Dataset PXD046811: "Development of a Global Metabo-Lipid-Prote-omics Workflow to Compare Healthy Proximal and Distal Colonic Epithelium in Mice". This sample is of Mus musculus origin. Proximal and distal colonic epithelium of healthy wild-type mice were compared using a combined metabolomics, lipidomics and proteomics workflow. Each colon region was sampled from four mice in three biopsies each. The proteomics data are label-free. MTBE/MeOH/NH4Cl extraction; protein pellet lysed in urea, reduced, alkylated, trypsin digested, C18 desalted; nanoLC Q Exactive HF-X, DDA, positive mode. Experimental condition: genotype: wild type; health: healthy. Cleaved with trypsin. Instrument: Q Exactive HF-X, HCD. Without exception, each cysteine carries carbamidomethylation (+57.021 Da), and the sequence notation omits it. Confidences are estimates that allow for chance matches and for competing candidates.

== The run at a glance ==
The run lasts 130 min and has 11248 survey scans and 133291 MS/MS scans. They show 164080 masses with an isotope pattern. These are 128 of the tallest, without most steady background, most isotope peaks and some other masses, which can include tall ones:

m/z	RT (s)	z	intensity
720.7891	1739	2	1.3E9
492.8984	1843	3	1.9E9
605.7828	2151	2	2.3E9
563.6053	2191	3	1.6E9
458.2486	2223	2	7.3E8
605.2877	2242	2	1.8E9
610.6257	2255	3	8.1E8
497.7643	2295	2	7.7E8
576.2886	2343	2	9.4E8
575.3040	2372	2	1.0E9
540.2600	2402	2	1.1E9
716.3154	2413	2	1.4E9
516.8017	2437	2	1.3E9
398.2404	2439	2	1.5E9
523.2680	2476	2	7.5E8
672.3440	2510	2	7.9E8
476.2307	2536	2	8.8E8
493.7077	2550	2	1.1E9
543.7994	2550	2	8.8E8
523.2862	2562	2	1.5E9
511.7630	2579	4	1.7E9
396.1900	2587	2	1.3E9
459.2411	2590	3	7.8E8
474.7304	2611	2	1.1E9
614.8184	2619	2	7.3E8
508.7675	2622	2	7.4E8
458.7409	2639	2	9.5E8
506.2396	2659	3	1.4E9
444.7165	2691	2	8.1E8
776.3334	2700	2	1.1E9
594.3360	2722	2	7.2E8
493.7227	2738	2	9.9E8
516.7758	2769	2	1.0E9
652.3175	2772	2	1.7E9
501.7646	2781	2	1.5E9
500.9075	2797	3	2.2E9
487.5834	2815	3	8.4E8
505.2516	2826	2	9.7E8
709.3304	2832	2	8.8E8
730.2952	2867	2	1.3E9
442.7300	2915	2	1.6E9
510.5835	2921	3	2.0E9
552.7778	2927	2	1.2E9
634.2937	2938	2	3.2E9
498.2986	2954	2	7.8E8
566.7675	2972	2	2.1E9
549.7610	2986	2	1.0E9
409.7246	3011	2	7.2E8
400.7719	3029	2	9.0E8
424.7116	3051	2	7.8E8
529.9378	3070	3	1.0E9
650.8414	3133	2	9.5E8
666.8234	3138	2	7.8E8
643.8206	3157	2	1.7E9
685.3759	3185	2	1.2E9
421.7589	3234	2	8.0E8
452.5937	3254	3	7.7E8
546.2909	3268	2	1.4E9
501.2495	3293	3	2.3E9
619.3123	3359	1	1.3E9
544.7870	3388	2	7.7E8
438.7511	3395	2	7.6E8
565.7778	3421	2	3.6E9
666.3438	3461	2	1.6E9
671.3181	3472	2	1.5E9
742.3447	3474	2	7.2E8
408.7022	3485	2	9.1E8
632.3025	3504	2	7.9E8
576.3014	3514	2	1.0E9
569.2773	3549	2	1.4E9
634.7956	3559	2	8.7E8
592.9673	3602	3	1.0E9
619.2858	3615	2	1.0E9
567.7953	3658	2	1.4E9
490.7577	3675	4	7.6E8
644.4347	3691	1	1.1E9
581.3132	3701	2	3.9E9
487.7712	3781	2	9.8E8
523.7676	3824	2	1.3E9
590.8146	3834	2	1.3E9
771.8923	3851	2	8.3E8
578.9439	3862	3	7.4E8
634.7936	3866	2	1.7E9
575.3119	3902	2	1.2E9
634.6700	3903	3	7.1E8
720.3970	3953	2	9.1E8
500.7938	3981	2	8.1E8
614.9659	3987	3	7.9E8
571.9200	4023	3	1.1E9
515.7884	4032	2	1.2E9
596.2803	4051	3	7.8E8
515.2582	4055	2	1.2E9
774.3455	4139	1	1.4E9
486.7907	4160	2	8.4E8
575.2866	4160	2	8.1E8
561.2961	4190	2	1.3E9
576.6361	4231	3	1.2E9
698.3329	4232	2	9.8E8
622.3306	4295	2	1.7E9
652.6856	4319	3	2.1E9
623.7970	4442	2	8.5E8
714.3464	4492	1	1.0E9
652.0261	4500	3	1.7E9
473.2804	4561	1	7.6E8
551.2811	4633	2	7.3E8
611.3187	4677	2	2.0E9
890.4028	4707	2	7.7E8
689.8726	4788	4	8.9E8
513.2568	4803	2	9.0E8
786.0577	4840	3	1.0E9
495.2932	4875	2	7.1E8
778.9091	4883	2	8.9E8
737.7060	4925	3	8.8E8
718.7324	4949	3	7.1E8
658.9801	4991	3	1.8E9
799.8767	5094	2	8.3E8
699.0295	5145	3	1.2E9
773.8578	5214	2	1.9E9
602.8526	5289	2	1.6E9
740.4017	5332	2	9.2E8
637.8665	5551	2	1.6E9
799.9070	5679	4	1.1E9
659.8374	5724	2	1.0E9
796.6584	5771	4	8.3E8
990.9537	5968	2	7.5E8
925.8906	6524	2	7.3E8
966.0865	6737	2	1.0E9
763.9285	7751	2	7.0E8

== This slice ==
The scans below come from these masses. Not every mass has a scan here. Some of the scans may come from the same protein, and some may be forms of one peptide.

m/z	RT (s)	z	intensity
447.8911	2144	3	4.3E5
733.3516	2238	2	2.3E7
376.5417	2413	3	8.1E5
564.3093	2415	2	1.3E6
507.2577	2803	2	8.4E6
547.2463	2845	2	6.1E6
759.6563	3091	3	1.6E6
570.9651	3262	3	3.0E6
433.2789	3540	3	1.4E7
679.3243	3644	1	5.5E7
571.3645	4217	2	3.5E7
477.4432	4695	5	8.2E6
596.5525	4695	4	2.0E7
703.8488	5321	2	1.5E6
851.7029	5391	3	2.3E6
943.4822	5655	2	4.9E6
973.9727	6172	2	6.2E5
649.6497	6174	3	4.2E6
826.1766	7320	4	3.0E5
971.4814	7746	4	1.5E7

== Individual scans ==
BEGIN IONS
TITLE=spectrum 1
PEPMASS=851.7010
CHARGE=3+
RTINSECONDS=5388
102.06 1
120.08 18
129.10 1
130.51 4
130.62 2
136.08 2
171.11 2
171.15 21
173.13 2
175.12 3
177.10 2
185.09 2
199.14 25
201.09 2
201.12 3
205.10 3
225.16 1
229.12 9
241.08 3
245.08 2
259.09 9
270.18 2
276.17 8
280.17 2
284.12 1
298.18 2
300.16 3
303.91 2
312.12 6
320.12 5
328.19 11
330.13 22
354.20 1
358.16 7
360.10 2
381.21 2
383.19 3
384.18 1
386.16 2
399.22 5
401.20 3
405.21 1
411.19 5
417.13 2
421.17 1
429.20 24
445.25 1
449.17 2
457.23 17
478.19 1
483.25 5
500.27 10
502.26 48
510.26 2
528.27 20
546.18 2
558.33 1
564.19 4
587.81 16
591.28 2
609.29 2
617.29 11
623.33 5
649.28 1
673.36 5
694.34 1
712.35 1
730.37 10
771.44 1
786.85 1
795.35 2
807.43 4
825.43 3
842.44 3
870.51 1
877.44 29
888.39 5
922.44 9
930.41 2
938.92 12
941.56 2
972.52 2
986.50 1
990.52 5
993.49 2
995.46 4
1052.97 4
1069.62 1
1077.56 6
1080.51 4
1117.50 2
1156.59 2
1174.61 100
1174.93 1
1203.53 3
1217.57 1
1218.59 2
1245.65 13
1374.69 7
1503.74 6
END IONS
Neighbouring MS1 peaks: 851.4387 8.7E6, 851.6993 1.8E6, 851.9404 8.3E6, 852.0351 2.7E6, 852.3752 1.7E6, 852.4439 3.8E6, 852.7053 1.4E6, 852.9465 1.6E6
Identified fragments: Imm-F = 120.08 | y15²⁺ = 938.92 | y7 = 922.44 | y2 = 276.17 | b3 = 320.12 | y14²⁺ = 888.39 | y9 = 1080.51 | y17²⁺ = 1052.97 | b5 = 564.19 | y16²⁺ = 995.46 | y20²⁺ = 1203.53 | b2 = 205.10 | y1 = 175.12 | y10²⁺ = 609.29 | y13²⁺ = 795.35 | y8 = 993.49 | b5-H2O = 546.18 | y18²⁺ = 1117.50 | y4 = 591.28 | a2 = 177.10 | b4 = 449.17 | y15-NH3²⁺ = 930.41 | y10 iso1 = 1218.59 | y13-NH3²⁺ = 786.85 | y10 = 1217.57 | y3 = 405.21 | a4 = 421.17 | Imm-E = 102.06
Best candidate: FGDEDITWQDEHSAPFSWETR
P(correct): 0.99
Protein: Uncharacterized protein C1orf198 homolog (Q8C3W1)
Likely also present: VVEEAPSIFLDPETR, 2+, precursor 851.44. Ions: b2 = 199.14 | b3 = 328.19 | y4 = 502.26 | b5 = 528.27 | y5 = 617.29 | b7 = 712.35 | y6 = 730.37 | b8 = 825.43 | y7 = 877.44 | y8 = 990.52 | y9 = 1077.56 | y10 = 1174.61 | y11 = 1245.65 | y12 = 1374.69 | y13 = 1503.74

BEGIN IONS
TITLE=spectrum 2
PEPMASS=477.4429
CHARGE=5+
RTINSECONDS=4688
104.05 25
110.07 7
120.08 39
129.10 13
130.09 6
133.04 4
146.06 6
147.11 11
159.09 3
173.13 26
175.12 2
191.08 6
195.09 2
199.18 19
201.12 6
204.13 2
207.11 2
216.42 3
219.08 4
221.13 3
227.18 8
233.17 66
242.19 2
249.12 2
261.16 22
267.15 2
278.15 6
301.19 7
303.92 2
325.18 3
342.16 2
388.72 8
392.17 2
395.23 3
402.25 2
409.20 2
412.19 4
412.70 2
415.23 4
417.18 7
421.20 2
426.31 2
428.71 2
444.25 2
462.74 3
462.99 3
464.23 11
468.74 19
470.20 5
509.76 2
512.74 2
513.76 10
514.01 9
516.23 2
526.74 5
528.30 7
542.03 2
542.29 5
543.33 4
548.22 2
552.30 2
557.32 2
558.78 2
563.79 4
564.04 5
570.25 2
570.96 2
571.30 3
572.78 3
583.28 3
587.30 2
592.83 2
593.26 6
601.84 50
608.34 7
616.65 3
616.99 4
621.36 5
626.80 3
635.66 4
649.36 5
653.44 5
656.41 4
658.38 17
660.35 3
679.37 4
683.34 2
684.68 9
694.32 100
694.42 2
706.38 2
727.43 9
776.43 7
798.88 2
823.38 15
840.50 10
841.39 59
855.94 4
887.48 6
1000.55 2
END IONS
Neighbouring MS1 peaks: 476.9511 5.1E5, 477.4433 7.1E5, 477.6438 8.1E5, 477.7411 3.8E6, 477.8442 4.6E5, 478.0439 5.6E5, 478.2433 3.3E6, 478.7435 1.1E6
Identified fragments: Imm-F = 120.08 | Imm-M = 104.05 | y1-H2O = 129.10 | y1 = 147.11 | y20³⁺ = 684.68 | y3 = 301.19 | Imm-H = 110.07 | a2 = 191.08 | y1-NH3 = 130.09 | y8 = 887.48 | y12²⁺ = 621.36 | y4 = 415.23 | y5 = 543.33 | y18³⁺ iso1 = 616.99 | y19³⁺ = 635.66 | y17²⁺ = 855.94 | y6 = 656.41 | Imm-C(cam) = 133.04 | b2 = 219.08 | y17³⁺ iso1 = 571.30 | y18³⁺ = 616.65 | y17³⁺ = 570.96 | y8²⁺ = 444.25 | y9 = 1000.55 | y10²⁺ = 557.32 | y2 = 204.13
Best candidate: MSIFGHSMGGHGALICALKNPGK
P(correct): 0.99
Protein: S-formylglutathione hydrolase (Esd, Q9R0P3)

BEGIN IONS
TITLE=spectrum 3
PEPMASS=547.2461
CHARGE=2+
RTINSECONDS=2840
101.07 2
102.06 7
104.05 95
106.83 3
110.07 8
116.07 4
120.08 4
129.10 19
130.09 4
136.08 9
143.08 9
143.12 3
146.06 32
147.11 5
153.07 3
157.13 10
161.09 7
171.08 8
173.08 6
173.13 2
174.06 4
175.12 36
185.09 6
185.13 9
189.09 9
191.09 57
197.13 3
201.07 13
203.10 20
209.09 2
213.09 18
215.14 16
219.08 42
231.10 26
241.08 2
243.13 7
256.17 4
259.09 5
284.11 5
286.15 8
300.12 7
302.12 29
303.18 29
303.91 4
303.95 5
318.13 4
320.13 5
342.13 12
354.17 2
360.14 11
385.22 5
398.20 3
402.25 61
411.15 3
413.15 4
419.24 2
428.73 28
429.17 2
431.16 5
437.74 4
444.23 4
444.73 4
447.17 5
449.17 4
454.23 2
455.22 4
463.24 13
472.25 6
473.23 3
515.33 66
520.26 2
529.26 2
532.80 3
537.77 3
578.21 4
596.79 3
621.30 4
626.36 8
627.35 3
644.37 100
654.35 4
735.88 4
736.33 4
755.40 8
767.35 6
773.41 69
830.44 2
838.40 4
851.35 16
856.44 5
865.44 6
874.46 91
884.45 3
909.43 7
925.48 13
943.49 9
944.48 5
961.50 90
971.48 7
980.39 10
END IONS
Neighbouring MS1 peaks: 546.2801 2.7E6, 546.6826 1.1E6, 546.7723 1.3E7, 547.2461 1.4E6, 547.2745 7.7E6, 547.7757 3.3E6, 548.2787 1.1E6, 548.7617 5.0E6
Identified fragments: Imm-M = 104.05 | y1 = 175.12 | y7 = 851.35 | a2 = 215.14 | y8 = 980.39 | b2 = 243.13 | Imm-E = 102.06 | y5 = 621.30 | y6 = 736.33 | y3 = 419.24
Best candidate: IEDDSDMIR
P(correct): 0.90
Protein: Syntaxin-binding protein 3 (Stxbp3, Q60770)
Likely also present: MSTEEIVQR, 2+, precursor 546.77. Ions: b2 = 219.08 | y2 = 303.18 | b3 = 320.13 | y3 = 402.25 | b4 = 449.17 | y4 = 515.33 | b5 = 578.21 | y5 = 644.37 | y6 = 773.41 | y7 = 874.46 | y8 = 961.50

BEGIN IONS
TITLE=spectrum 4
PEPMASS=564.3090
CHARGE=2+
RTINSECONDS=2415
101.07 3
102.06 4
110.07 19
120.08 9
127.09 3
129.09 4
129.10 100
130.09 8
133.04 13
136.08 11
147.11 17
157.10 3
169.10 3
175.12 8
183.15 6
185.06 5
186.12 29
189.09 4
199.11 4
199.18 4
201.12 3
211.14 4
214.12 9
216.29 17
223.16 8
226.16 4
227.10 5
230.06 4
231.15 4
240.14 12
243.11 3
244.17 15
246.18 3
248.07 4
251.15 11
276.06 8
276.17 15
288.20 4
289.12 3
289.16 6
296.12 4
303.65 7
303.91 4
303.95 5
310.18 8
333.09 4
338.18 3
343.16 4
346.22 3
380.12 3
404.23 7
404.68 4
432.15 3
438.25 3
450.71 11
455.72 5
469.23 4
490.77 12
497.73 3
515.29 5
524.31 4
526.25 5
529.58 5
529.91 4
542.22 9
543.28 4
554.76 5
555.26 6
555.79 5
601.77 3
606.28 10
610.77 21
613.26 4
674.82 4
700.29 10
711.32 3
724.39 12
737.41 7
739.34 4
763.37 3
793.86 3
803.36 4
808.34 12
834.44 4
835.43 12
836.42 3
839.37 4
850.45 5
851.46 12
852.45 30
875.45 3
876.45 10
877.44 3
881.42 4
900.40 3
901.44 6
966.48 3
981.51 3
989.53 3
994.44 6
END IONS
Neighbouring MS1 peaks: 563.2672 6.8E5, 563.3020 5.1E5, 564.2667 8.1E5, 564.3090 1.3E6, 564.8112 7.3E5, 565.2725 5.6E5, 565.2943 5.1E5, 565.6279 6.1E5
Identified fragments: y1-H2O = 129.10 | y7 = 852.45 | y1 = 147.11 | b2 = 276.17 | y6 = 724.39 | y8²⁺ = 490.77 | y7-NH3 = 835.43 | Imm-Y = 136.08 | Imm-F = 120.08 | y2 = 310.18 | y1-NH3 = 130.09 | b3 = 404.23 | p-NH3²⁺ = 555.79 | y7-H2O = 834.44 | Imm-E = 102.06 | y4 = 524.31 | Imm-Q = 101.07 | b8 = 981.51
Best candidate: FKQAETLYK
P(correct): 0.99
Protein: Kinesin light chain 1 (Klc1, O88447)
Likely also present: NVEKPESVSDHMYR, 3+, precursor 564.27. Ions: y1 = 175.12 | b2 = 214.12 | y2 = 338.18 | b3 = 343.16 | y3 = 469.23 | y4 = 606.28 | y6 = 808.34 | y8 = 994.44

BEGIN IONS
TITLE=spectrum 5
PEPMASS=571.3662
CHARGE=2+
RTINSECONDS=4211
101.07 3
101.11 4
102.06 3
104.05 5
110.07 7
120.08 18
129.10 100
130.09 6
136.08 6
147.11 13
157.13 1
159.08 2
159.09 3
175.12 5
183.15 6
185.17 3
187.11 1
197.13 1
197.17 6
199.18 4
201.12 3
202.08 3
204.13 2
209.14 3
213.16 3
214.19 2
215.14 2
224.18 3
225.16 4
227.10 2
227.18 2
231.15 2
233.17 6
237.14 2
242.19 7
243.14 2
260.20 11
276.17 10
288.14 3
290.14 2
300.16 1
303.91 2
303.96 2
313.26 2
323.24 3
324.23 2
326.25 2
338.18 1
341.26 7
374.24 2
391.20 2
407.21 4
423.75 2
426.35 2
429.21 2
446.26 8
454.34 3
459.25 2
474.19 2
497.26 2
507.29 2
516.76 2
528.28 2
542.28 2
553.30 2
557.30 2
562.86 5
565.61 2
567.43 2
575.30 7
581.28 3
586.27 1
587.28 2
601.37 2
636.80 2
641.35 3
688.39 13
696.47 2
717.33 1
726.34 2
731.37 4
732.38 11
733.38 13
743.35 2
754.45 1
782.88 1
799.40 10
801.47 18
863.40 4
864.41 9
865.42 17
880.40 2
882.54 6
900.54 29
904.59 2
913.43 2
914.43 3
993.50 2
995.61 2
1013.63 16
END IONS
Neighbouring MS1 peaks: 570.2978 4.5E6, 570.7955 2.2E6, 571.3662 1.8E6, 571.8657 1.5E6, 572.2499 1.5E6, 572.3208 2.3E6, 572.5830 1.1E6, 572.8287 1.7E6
Identified fragments: y1-H2O = 129.10 | y8 = 900.54 | y7 = 801.47 | y9 = 1013.63 | y6 = 688.39 | y1 = 147.11 | y2 = 260.20 | y4 = 446.26 | b2 = 242.19 | y5 = 575.30 | b3 = 341.26 | y1-NH3 = 130.09 | b8 = 882.54 | p-NH3²⁺ = 562.86 | b2-NH3 = 225.16 | a1 = 101.11 | Imm-E = 102.06 | b3-H2O = 323.24 | b2-H2O = 224.18 | b4 = 454.34 | b3-NH3 = 324.23 | internal LVI = 326.25 | a3 = 313.26 | a4 = 426.35 | b9 = 995.61 | y5-H2O = 557.30 | b6 = 696.47 | a2 = 214.19 | b5 = 567.43 | internal LEG = 300.16
Best candidate: KLVILEGELK
P(correct): 0.99
Protein: Tropomyosin alpha-4 chain (Tpm4, Q6IRU2)

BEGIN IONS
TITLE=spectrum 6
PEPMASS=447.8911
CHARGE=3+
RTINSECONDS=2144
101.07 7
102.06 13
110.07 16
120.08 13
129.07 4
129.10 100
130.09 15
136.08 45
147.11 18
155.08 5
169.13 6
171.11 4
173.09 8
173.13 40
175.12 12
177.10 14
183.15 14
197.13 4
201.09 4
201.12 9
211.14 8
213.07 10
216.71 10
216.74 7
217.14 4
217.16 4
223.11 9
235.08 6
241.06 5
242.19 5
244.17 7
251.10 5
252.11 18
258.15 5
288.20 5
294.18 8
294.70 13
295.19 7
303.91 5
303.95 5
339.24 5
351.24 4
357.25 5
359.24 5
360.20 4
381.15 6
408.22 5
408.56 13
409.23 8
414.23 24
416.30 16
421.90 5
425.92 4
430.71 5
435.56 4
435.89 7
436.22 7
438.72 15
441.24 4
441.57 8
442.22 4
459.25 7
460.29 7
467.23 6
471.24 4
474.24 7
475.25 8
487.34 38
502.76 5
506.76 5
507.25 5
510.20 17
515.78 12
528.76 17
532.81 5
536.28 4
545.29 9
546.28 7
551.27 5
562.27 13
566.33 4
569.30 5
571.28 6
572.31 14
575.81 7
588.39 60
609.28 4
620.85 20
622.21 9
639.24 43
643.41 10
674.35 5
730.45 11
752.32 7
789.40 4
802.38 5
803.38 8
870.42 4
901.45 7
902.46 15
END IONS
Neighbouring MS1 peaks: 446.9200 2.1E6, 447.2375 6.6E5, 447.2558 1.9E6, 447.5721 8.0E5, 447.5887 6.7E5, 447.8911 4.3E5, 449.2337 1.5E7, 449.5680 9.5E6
Identified fragments: y1-H2O = 129.10 | Imm-Y = 136.08 | a2 = 173.13 | y1 = 147.11 | y1-NH3 = 130.09 | Imm-E = 102.06 | y10-H2O²⁺ = 562.27 | b2 = 201.12 | y3-H2O²⁺ = 173.09 | y10²⁺ = 571.28 | y2-H2O = 258.15 | y9²⁺ iso1 = 507.25 | y9²⁺ = 506.76 | y7 = 870.42
Best candidate: SLEAASEKYSEK
P(correct): 0.90
Protein: Tropomyosin alpha-4 chain (Tpm4, Q6IRU2)

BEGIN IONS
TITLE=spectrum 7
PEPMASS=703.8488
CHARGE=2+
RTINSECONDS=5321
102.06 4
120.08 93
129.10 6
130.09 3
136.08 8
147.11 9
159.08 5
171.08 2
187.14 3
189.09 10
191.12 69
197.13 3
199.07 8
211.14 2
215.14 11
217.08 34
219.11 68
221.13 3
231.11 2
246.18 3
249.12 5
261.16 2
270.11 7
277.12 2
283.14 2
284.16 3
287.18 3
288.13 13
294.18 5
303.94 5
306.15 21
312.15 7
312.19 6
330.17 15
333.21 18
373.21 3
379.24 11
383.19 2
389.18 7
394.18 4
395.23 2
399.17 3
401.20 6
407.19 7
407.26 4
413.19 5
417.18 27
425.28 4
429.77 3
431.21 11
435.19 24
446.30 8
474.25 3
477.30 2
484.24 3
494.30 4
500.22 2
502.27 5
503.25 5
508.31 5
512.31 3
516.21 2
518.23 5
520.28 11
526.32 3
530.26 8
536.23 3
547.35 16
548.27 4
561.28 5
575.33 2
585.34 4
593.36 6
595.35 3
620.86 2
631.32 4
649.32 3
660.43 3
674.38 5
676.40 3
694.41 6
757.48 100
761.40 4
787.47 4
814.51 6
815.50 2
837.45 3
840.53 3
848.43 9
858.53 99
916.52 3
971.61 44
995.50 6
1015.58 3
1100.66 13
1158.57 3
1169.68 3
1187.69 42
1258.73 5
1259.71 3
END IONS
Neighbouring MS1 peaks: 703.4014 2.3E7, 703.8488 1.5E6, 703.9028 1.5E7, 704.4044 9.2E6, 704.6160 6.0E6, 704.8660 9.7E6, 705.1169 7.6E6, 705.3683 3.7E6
Identified fragments: Imm-F = 120.08 | y8 = 848.43 | Imm-Y = 136.08 | y9 = 995.50 | y6 = 674.38 | b2 = 249.12 | y5 = 561.28 | y7 = 761.40 | b3-H2O = 394.18 | y10 = 1158.57 | a2 = 221.13 | y4 = 474.25 | b2-H2O = 231.11
Best candidate: FTYFSSLSPMAR
P(correct): 0.90
Protein: Uncharacterized protein C1orf198 homolog (Q8C3W1)
Likely also present: FASEITPITISVK, 2+, precursor 703.40. Ions: y1 = 147.11 | b2 = 219.11 | y2 = 246.18 | b3 = 306.15 | y3 = 333.21 | b4 = 435.19 | y4 = 446.30 | y5 = 547.35 | b6 = 649.32 | y6 = 660.43 | y7 = 757.48 | y8 = 858.53 | y9 = 971.61 | y10 = 1100.66 | y11 = 1187.69 | y12 = 1258.73

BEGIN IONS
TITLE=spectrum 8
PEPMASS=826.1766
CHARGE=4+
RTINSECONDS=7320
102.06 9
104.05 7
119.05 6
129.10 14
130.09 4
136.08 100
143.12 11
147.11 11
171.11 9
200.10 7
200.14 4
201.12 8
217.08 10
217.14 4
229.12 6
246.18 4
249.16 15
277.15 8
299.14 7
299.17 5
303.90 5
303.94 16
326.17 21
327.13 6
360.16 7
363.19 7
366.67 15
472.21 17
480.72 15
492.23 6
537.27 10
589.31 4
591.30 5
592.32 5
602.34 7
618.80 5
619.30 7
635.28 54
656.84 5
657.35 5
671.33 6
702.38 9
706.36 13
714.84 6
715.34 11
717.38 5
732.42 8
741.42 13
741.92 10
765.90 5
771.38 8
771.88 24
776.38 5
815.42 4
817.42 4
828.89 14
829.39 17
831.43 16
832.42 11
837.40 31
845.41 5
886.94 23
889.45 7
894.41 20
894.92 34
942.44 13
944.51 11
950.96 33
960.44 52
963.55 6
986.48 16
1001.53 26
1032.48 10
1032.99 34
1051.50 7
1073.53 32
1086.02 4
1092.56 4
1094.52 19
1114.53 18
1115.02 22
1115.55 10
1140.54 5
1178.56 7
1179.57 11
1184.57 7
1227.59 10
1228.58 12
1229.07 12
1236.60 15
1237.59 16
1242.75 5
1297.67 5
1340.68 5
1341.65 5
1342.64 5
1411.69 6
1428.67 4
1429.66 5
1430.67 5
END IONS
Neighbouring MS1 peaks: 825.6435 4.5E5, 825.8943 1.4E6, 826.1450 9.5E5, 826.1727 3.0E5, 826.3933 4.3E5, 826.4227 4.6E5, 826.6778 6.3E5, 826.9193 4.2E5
Identified fragments: y17²⁺ = 950.96 | y15²⁺ = 837.40 | b9 = 1001.53 | y14²⁺ = 771.88 | y16²⁺ = 886.94 | y20²⁺ = 1094.52 | y15-NH3²⁺ iso1 = 829.39 | y18²⁺ = 986.48 | b7 = 831.43 | y15-NH3²⁺ = 828.89 | y1-H2O = 129.10 | y13²⁺ = 706.36 | y17-NH3²⁺ = 942.44 | y1 = 147.11 | b8 = 944.51 | y22²⁺ = 1179.57 | y11 = 1227.59 | Imm-E = 102.06 | b6 = 702.38 | Imm-M = 104.05 | y8 = 889.45 | y3 = 363.19 | y13 = 1411.69 | y4 = 492.23 | y7 = 776.38 | b11-H2O²⁺ = 592.32 | y12 = 1340.68 | y5 = 591.30 | y10 = 1140.54 | internal AQV = 299.17 | b12-NH3²⁺ = 657.35 | b12-H2O²⁺ = 656.84 | b5 = 589.31 | y20-NH3²⁺ = 1086.02 | y1-NH3 = 130.09
Best candidate: KSLEMLELGLSEAQVMMALSNHLNAVESEK
P(correct): 0.90
Protein: Kinesin light chain 1 (Klc1, O88447)
Likely also present: RAEDYPIDLYYLMDLSYSMKDDLENVK, 4+, precursor 825.64. Ions: y2 = 246.18 | b4 = 472.21 | b5 = 635.28 | b7 = 845.41 | b8 = 960.44 | b9 = 1073.53 | y10 = 1178.56 | y12 = 1428.67

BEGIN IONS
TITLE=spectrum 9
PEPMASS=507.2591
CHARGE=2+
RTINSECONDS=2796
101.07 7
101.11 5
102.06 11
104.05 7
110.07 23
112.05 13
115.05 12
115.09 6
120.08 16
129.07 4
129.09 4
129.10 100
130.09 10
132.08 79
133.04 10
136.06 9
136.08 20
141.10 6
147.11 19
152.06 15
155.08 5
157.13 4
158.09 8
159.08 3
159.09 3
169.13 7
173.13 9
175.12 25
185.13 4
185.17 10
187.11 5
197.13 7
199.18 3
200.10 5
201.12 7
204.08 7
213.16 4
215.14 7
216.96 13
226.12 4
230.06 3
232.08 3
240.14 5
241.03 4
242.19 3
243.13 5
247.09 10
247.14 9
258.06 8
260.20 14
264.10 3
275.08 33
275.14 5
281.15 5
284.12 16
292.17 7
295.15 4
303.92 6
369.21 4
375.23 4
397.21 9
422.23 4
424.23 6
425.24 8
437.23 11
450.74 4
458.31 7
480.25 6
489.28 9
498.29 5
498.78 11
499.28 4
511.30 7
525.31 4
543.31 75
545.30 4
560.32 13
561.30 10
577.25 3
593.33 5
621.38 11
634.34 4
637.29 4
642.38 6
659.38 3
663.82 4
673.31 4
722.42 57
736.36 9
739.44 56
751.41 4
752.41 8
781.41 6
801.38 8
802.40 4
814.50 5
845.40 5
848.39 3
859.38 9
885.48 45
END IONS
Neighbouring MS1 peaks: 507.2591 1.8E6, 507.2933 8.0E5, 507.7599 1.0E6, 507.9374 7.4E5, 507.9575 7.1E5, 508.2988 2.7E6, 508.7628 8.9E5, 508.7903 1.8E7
Identified fragments: y1-H2O = 129.10 | y5 = 543.31 | y7 = 739.44 | b2 = 275.08 | y1 = 147.11 | internal PAD = 284.12 | y2 = 260.20 | Imm-C(cam) = 133.04 | y1-NH3 = 130.09 | a2 = 247.09 | internal PADL = 397.21 | b2-NH3 = 258.06 | internal PVPAD = 480.25 | y6 = 642.38 | Imm-K = 101.11 | internal PVPADL = 593.33 | y3 = 375.23 | y5-H2O = 525.31 | y2-H2O = 242.19
Best candidate: NCPVPADLK
P(correct): 0.99
Protein: Syncollin (Sycn, Q8VCK7)

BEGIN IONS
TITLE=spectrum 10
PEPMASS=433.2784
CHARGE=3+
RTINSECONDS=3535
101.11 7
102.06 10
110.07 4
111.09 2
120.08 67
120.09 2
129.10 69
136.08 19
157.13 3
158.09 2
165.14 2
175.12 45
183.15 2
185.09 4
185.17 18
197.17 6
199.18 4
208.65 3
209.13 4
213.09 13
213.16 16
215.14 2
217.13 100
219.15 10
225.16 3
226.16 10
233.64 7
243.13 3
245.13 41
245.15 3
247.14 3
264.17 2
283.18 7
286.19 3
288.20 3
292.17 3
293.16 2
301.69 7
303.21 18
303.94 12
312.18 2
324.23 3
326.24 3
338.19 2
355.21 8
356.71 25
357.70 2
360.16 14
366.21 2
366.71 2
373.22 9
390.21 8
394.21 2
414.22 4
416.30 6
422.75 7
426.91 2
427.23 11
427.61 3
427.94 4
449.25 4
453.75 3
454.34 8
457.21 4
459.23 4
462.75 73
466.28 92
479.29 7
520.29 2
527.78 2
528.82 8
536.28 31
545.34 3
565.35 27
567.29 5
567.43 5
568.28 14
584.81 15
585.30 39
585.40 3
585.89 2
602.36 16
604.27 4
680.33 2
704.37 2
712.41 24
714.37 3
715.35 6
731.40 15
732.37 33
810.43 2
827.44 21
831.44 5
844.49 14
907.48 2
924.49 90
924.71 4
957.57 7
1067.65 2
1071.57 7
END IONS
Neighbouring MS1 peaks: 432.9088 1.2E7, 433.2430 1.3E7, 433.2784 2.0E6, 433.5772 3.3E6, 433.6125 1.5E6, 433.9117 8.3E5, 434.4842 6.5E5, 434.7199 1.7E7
Relative to scan 5, this peptide measures about 156.10 Da heavier. Recurring here: that scan's b4 and b5. Moved by the same mass: scan 5's y1 to 303.21 (y2 here), y2 to 416.30 (y3 here), y4 to 602.36 (y5 here), y5 to 731.40 (y6 here), y6 to 844.49 (y7 here).
Identified fragments: y1 = 175.12 | y2 = 303.21 | y5 = 602.36 | y6 = 731.40 | y7 = 844.49 | Imm-E = 102.06 | y9²⁺ = 528.82 | b4 = 454.34 | y8²⁺ = 479.29 | y8 = 957.57 | a1 = 101.11 | y5²⁺ = 301.69 | y7²⁺ = 422.75 | y3 = 416.30 | b5 = 567.43 | b2-NH3 = 225.16 | y3²⁺ = 208.65 | b3-NH3 = 324.23 | y2-NH3 = 286.19 | y4 = 545.34 | y6-NH3 = 714.37 | y6²⁺ = 366.21 | y4-H2O²⁺ = 264.17 | y1-NH3 = 158.09
Best candidate: KLVILEGELKR
P(correct): 0.99
Protein: Tropomyosin alpha-4 chain (Tpm4, Q6IRU2)

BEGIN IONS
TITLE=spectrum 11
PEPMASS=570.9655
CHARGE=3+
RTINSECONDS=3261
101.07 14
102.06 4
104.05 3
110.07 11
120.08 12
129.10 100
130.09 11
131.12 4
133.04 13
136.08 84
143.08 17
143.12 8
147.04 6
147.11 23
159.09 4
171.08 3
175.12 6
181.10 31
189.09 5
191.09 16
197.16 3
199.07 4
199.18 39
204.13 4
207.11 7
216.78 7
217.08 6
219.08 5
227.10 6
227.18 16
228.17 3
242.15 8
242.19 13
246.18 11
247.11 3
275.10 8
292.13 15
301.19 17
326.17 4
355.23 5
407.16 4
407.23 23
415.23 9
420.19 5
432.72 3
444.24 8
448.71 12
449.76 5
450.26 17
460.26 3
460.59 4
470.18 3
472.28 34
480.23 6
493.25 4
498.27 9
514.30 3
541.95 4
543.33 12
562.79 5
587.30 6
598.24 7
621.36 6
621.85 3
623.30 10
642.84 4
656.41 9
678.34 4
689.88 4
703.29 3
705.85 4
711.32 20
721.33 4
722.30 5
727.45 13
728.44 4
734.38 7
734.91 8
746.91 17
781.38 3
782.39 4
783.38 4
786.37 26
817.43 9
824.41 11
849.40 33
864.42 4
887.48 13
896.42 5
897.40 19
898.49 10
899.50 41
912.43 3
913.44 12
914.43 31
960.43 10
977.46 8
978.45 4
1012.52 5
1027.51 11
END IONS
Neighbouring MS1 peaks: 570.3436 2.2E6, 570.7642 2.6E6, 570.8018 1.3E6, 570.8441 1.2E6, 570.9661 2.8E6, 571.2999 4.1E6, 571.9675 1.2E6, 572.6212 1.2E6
Compared with scan 2, the neutral mass is about 672.30 Da lighter. Shared peaks include scan 2's y2, y3, y4, y5, y6, y8, y8²⁺ and y12²⁺.
Identified fragments: y1-H2O = 129.10 | y1 = 147.11 | b8 = 711.32 | y3 = 301.19 | y15²⁺ = 746.91 | a2 = 191.09 | Imm-C(cam) = 133.04 | y7 = 727.45 | y8 = 887.48 | y5 = 543.33 | Imm-H = 110.07 | b9 = 824.41 | y1-NH3 = 130.09 | y4 = 415.23 | y6 = 656.41 | y15³⁺ = 498.27 | y8²⁺ = 444.24 | b7 = 598.24 | y12²⁺ = 621.36 | b2 = 219.08 | y13²⁺ = 689.88 | y16³⁺ = 541.95 | b14²⁺ = 705.85 | y2 = 204.13 | b5 = 470.18 | Imm-M = 104.05
Best candidate: SMGGHGALICALKNPGK
P(correct): 0.99
Protein: S-formylglutathione hydrolase (Esd, Q9R0P3)

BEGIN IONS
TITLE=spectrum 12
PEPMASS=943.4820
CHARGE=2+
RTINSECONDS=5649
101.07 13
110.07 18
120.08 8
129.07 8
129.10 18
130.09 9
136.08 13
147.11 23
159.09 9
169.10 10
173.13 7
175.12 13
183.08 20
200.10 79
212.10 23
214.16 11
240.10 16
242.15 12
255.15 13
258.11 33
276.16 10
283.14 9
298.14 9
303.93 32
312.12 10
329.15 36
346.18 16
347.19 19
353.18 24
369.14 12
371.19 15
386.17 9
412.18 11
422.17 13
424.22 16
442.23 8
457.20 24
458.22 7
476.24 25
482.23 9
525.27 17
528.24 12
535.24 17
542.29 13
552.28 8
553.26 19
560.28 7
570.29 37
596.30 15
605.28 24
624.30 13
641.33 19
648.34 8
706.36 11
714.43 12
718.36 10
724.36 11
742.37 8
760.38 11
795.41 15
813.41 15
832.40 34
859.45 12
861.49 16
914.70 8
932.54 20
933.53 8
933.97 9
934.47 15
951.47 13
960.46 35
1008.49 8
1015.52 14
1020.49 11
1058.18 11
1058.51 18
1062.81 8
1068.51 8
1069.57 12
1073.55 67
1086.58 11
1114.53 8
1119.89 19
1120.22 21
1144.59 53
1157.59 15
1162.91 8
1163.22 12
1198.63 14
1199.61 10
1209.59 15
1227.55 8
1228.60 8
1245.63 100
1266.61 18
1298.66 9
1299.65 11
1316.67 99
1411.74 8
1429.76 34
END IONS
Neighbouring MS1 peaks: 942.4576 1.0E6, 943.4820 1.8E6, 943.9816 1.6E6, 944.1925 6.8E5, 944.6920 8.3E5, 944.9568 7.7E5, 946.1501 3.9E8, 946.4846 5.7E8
Identified fragments: y11 = 1245.63 | y12 = 1316.67 | b2 = 200.10 | y9 = 1073.55 | y10 = 1144.59 | b5 = 570.29 | b3 = 329.15 | y8 = 960.46 | y13 = 1429.76 | y7 = 832.40 | internal QE = 258.11 | y4 = 476.24 | b4 = 457.20 | internal EQL-H2O = 353.18 | y5 = 605.28 | y1 = 147.11 | b2-NH3 = 183.08 | b6 = 641.33 | b5-NH3 = 553.26 | y3 = 347.19 | y1-H2O = 129.10 | internal QE-H2O = 240.10 | internal EQL = 371.19 | b8-H2O = 795.41 | b8 = 813.41 | p-H2O²⁺ = 934.47 | b6-NH3 = 624.30 | Imm-Q = 101.07 | a5 = 542.29 | internal QL = 242.15 | b7-H2O = 724.36 | internal QL-CO = 214.16 | y12-NH3 = 1299.65 | y6 = 718.36 | y2 = 276.16 | b3-NH3 = 312.12 | internal QEQ = 386.17 | y1-NH3 = 130.09 | y12-H2O = 1298.66 | b7 = 742.37 | y11-NH3 = 1228.60 | y13-H2O = 1411.74 | internal EQLA = 442.23 | b5-H2O = 552.28 | y4-H2O = 458.22
Best candidate: AQEQLATALQNLEEAEK
P(correct): 0.99
Protein: Tropomyosin alpha-4 chain (Tpm4, Q6IRU2)

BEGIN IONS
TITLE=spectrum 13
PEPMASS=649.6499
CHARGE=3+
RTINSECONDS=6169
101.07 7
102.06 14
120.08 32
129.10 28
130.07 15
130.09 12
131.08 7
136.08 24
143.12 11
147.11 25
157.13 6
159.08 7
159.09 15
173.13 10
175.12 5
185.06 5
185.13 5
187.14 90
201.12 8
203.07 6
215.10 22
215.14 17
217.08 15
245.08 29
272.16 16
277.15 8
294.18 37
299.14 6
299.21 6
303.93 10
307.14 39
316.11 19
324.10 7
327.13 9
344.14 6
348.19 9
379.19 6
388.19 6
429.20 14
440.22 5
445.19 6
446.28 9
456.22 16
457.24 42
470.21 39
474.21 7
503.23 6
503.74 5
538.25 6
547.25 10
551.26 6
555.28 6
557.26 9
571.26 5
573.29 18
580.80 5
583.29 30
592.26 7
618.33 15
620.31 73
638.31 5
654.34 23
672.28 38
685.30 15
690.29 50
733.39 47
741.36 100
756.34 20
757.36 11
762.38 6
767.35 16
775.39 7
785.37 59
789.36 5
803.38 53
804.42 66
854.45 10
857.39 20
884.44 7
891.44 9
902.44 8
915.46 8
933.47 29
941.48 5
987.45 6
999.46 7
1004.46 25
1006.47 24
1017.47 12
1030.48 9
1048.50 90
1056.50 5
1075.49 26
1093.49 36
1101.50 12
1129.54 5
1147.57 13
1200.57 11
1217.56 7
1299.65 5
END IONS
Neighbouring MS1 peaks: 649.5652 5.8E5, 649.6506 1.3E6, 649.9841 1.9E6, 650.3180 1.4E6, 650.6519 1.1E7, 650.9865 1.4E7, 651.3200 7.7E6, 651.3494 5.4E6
Identified fragments: y6 = 741.36 | y3 = 470.21 | y2 = 307.14 | b10 = 1093.49 | Imm-F = 120.08 | y4 = 583.29 | y1-H2O = 129.10 | b10-H2O = 1075.49 | y1 = 147.11 | Imm-Y = 136.08 | b9 = 1006.47 | internal ISA = 272.16 | Imm-W = 159.09 | b6 = 618.33 | y1-NH3 = 130.09 | y7 = 854.45 | b10²⁺ = 547.25 | b8 = 891.44 | b4 = 446.28 | internal ALY = 348.19 | b3 = 299.21 | b10-H2O²⁺ = 538.25 | y8 = 941.48 | b12-H2O²⁺ = 638.31 | y9 = 1056.50
Best candidate: KGIFGDWSDSISALYCK
P(correct): 0.99
Protein: Syncollin (Sycn, Q8VCK7)

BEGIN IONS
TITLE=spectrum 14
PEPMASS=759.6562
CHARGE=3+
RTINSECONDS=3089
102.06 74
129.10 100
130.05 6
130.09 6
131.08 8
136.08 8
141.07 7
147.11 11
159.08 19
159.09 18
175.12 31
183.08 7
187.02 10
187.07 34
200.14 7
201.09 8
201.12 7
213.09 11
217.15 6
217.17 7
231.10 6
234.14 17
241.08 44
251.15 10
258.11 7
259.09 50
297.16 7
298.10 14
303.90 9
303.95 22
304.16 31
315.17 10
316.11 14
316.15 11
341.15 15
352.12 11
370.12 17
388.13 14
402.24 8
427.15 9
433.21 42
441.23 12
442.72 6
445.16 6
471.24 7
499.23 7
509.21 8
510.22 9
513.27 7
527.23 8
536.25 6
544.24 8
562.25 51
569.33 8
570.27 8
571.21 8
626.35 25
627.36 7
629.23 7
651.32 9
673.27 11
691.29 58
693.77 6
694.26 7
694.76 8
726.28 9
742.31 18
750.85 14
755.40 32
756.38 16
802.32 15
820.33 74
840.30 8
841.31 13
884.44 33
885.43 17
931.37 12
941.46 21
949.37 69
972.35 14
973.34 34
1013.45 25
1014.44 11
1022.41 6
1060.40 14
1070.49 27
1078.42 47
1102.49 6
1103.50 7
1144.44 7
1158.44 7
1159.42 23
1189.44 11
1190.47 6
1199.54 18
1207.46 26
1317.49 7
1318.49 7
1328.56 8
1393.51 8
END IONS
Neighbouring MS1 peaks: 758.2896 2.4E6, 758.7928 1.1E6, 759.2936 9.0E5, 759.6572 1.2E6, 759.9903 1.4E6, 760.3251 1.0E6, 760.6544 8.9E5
Identified fragments: Imm-E = 102.06 | y6 = 820.33 | y7 = 949.37 | y5 = 691.29 | y4 = 562.25 | internal EE = 259.09 | y8 = 1078.42 | internal EE-H2O = 241.08 | y3 = 433.21 | b2 = 187.07 | b8 = 884.44 | b7 = 755.40 | y1 = 175.12 | y2 = 304.16 | b10 = 1070.49 | y9 = 1207.46 | b6 = 626.35 | b9 = 941.46 | a2 = 159.08 | b11 = 1199.54 | internal EEE-H2O = 370.12 | y6-H2O = 802.32 | internal EEG-H2O = 298.10 | internal EEE = 388.13 | internal EEG = 316.11 | y8-H2O = 1060.40 | y7-H2O = 931.37 | internal PTLE = 441.23 | y9-H2O = 1189.44 | y5-H2O = 673.27 | b3 = 315.17 | y4-H2O = 544.24 | b12 = 1328.56 | y11 = 1393.51 | internal AK = 200.14 | y10-H2O = 1318.49 | b5 = 513.27 | b3-H2O = 297.16 | b9²⁺ = 471.24 | b8²⁺ = 442.72 | internal EE-CO = 231.10 | internal EEGE = 445.16
Best candidate: DAKPTLEEGEEEEEEEEER
P(correct): 0.99
Protein: Ankyrin repeat domain-containing protein SOWAHC (Sowahc, Q8C0J6)

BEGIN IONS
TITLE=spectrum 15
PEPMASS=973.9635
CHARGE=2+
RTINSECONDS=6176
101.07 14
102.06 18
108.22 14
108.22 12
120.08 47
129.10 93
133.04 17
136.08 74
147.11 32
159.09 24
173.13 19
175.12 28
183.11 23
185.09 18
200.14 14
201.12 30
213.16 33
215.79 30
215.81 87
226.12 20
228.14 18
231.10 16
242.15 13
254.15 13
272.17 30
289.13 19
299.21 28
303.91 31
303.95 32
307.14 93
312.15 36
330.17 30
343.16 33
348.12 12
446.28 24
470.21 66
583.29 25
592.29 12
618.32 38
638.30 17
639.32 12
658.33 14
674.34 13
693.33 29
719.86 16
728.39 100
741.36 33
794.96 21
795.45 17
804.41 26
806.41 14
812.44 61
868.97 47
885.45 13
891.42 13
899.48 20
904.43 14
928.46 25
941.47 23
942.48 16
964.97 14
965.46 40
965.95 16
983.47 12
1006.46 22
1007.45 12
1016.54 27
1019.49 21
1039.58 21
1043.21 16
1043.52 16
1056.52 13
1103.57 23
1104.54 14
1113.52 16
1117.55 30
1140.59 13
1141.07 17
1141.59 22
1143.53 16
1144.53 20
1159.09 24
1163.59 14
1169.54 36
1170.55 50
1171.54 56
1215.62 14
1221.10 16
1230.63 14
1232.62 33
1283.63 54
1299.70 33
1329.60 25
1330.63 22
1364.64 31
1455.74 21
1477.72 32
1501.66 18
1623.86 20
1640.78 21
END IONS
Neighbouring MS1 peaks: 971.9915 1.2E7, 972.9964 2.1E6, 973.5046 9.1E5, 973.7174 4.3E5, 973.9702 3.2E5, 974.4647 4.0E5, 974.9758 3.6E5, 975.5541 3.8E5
Same neutral mass as scan 13, at another charge and at about the same time. Shared peaks include that scan's b9, y1, y2, y3, y4, y6, y8 and y9.
Identified fragments: y2 = 307.14 | y1-H2O = 129.10 | Imm-Y = 136.08 | y3 = 470.21 | Imm-F = 120.08 | p-NH3²⁺ = 965.46 | b6 = 618.32 | y6 = 741.36 | y1 = 147.11 | b14 = 1477.72 | b13 = 1364.64 | b3 = 299.21 | b7 = 804.41 | y4 = 583.29 | y11 = 1329.60 | b4 = 446.28 | Imm-W = 159.09 | y8 = 941.47 | b9 = 1006.46 | b15 = 1640.78 | y10 iso1 = 1144.53 | y2-H2O = 289.13 | y13 = 1501.66 | Imm-C(cam) = 133.04 | b12-H2O²⁺ = 638.30 | y10 = 1143.53 | p-H2O²⁺ = 964.97 | y9 = 1056.52
Best candidate: KGIFGDWSDSISALYCK
P(correct): 0.90
Protein: Syncollin (Sycn, Q8VCK7)

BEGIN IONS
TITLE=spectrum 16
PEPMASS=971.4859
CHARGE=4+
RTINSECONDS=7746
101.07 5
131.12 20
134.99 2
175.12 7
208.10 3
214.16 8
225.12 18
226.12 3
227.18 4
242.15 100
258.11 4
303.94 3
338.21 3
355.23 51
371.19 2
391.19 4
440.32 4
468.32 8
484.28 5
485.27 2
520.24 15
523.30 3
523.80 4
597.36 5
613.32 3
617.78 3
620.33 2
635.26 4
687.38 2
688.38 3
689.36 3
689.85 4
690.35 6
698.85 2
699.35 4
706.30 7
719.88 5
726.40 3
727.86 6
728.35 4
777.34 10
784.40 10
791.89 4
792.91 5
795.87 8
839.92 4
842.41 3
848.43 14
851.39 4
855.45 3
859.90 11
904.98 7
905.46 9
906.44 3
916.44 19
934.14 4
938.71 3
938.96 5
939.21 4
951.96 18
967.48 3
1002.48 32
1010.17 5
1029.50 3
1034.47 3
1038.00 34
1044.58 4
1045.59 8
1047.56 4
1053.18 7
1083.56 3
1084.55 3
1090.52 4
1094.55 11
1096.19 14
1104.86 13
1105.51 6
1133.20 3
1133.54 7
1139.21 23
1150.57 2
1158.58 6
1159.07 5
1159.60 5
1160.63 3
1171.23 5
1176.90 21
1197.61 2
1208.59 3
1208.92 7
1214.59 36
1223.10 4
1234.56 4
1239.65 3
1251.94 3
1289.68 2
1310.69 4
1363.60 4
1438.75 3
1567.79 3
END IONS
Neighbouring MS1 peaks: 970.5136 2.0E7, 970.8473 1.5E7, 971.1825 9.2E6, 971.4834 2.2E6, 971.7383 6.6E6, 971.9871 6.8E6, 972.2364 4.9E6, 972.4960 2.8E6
Identified fragments: b2 = 242.15 | b3 = 355.23 | y32³⁺ = 1214.59 | y19²⁺ = 1038.00 | y18²⁺ = 1002.48 | y30³⁺ = 1139.21 | y31³⁺ = 1176.90 | y16²⁺ = 916.44 | b2-NH3 = 225.12 | y17²⁺ = 951.96 | y4 = 520.24 | b14²⁺ = 848.43 | y29³⁺ = 1096.19 | y15²⁺ = 859.90 | y20²⁺ = 1094.55 | y7 = 777.34 | b13²⁺ = 784.40 | b4 = 468.32 | y14²⁺ = 795.87 | a2 = 214.16 | y28³⁺ = 1053.18 | y1 = 175.12 | y6 = 706.30 | b15²⁺ = 904.98 | y21²⁺ = 1158.58 | y10 = 1105.51 | b12²⁺ = 719.88 | y27³⁺ = 1010.17 | internal QLLE = 484.28 | b5 = 597.36 | Imm-Q = 101.07 | y12 = 1363.60 | y15-NH3²⁺ = 851.39 | y22²⁺ = 1223.10 | y3 = 391.19 | y5 = 635.26 | b14-NH3²⁺ = 839.92 | a4 = 440.32 | internal QE = 258.11 | b11 = 1310.69 | internal LL = 227.18 | y25³⁺ = 934.14 | y11 = 1234.56 | y9 = 1034.47 | y19-NH3²⁺ = 1029.50 | b12 = 1438.75 | b7 = 855.45 | b6 = 726.40 | b3-NH3 = 338.21 | b13 = 1567.79 | y11²⁺ = 617.78 | b10 = 1239.65 | b9 = 1083.56 | b10²⁺ = 620.33 | internal EQL = 371.19
Best candidate: IQLLEEELDRAQEQLATALQNLEEAEKAADESER
P(correct): 0.99
Protein: Tropomyosin alpha-4 chain (Tpm4, Q6IRU2)

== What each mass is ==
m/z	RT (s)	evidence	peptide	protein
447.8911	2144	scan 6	SLEAASEKYSEK	Tpm4
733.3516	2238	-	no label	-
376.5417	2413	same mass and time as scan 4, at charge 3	FKQAETLYK	Klc1
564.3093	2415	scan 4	FKQAETLYK	Klc1
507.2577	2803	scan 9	NCPVPADLK	Sycn
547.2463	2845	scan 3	IEDDSDMIR	Stxbp3
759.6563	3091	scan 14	DAKPTLEEGEEEEEEEEER	Sowahc
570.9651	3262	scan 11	SMGGHGALICALKNPGK	Esd
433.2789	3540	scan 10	KLVILEGELKR	Tpm4
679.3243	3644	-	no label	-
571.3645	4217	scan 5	KLVILEGELK	Tpm4
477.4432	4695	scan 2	MSIFGHSMGGHGALICALKNPGK	Esd
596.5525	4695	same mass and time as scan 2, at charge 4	MSIFGHSMGGHGALICALKNPGK	Esd
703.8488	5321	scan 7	FTYFSSLSPMAR	Uncharacterized protein C1orf198 homolog (Q8C3W1)
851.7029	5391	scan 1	FGDEDITWQDEHSAPFSWETR	Uncharacterized protein C1orf198 homolog (Q8C3W1)
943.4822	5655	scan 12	AQEQLATALQNLEEAEK	Tpm4
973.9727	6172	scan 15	KGIFGDWSDSISALYCK	Sycn
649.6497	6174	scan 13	KGIFGDWSDSISALYCK	Sycn
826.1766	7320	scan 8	KSLEMLELGLSEAQVMMALSNHLNAVESEK	Klc1
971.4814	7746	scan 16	IQLLEEELDRAQEQLATALQNLEEAEKAADESER	Tpm4

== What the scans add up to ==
- Scans 1 and 7: 2 peptides of Uncharacterized protein C1orf198 homolog (Q8C3W1). These scans cover residues 30-41 and 109-129 of its 322 residues.
- Scans 2 and 11: 2 peptides of S-formylglutathione hydrolase (Esd, Q9R0P3). These scans cover residues 143-165 of its 282 residues.
- Scans 4 and 8: 2 peptides of Kinesin light chain 1 (Klc1, O88447). These scans cover residues 74-103 and 396-404 of its 541 residues.
- Scans 5, 6, 10, 12 and 16: 5 peptides of Tropomyosin alpha-4 chain (Tpm4, Q6IRU2). These scans cover residues 56-89, 132-142 and 170-181 of its 248 residues.
- Scans 9, 13 and 15: 2 peptides of Syncollin (Sycn, Q8VCK7). These scans cover residues 22-30 and 116-132 of its 134 residues.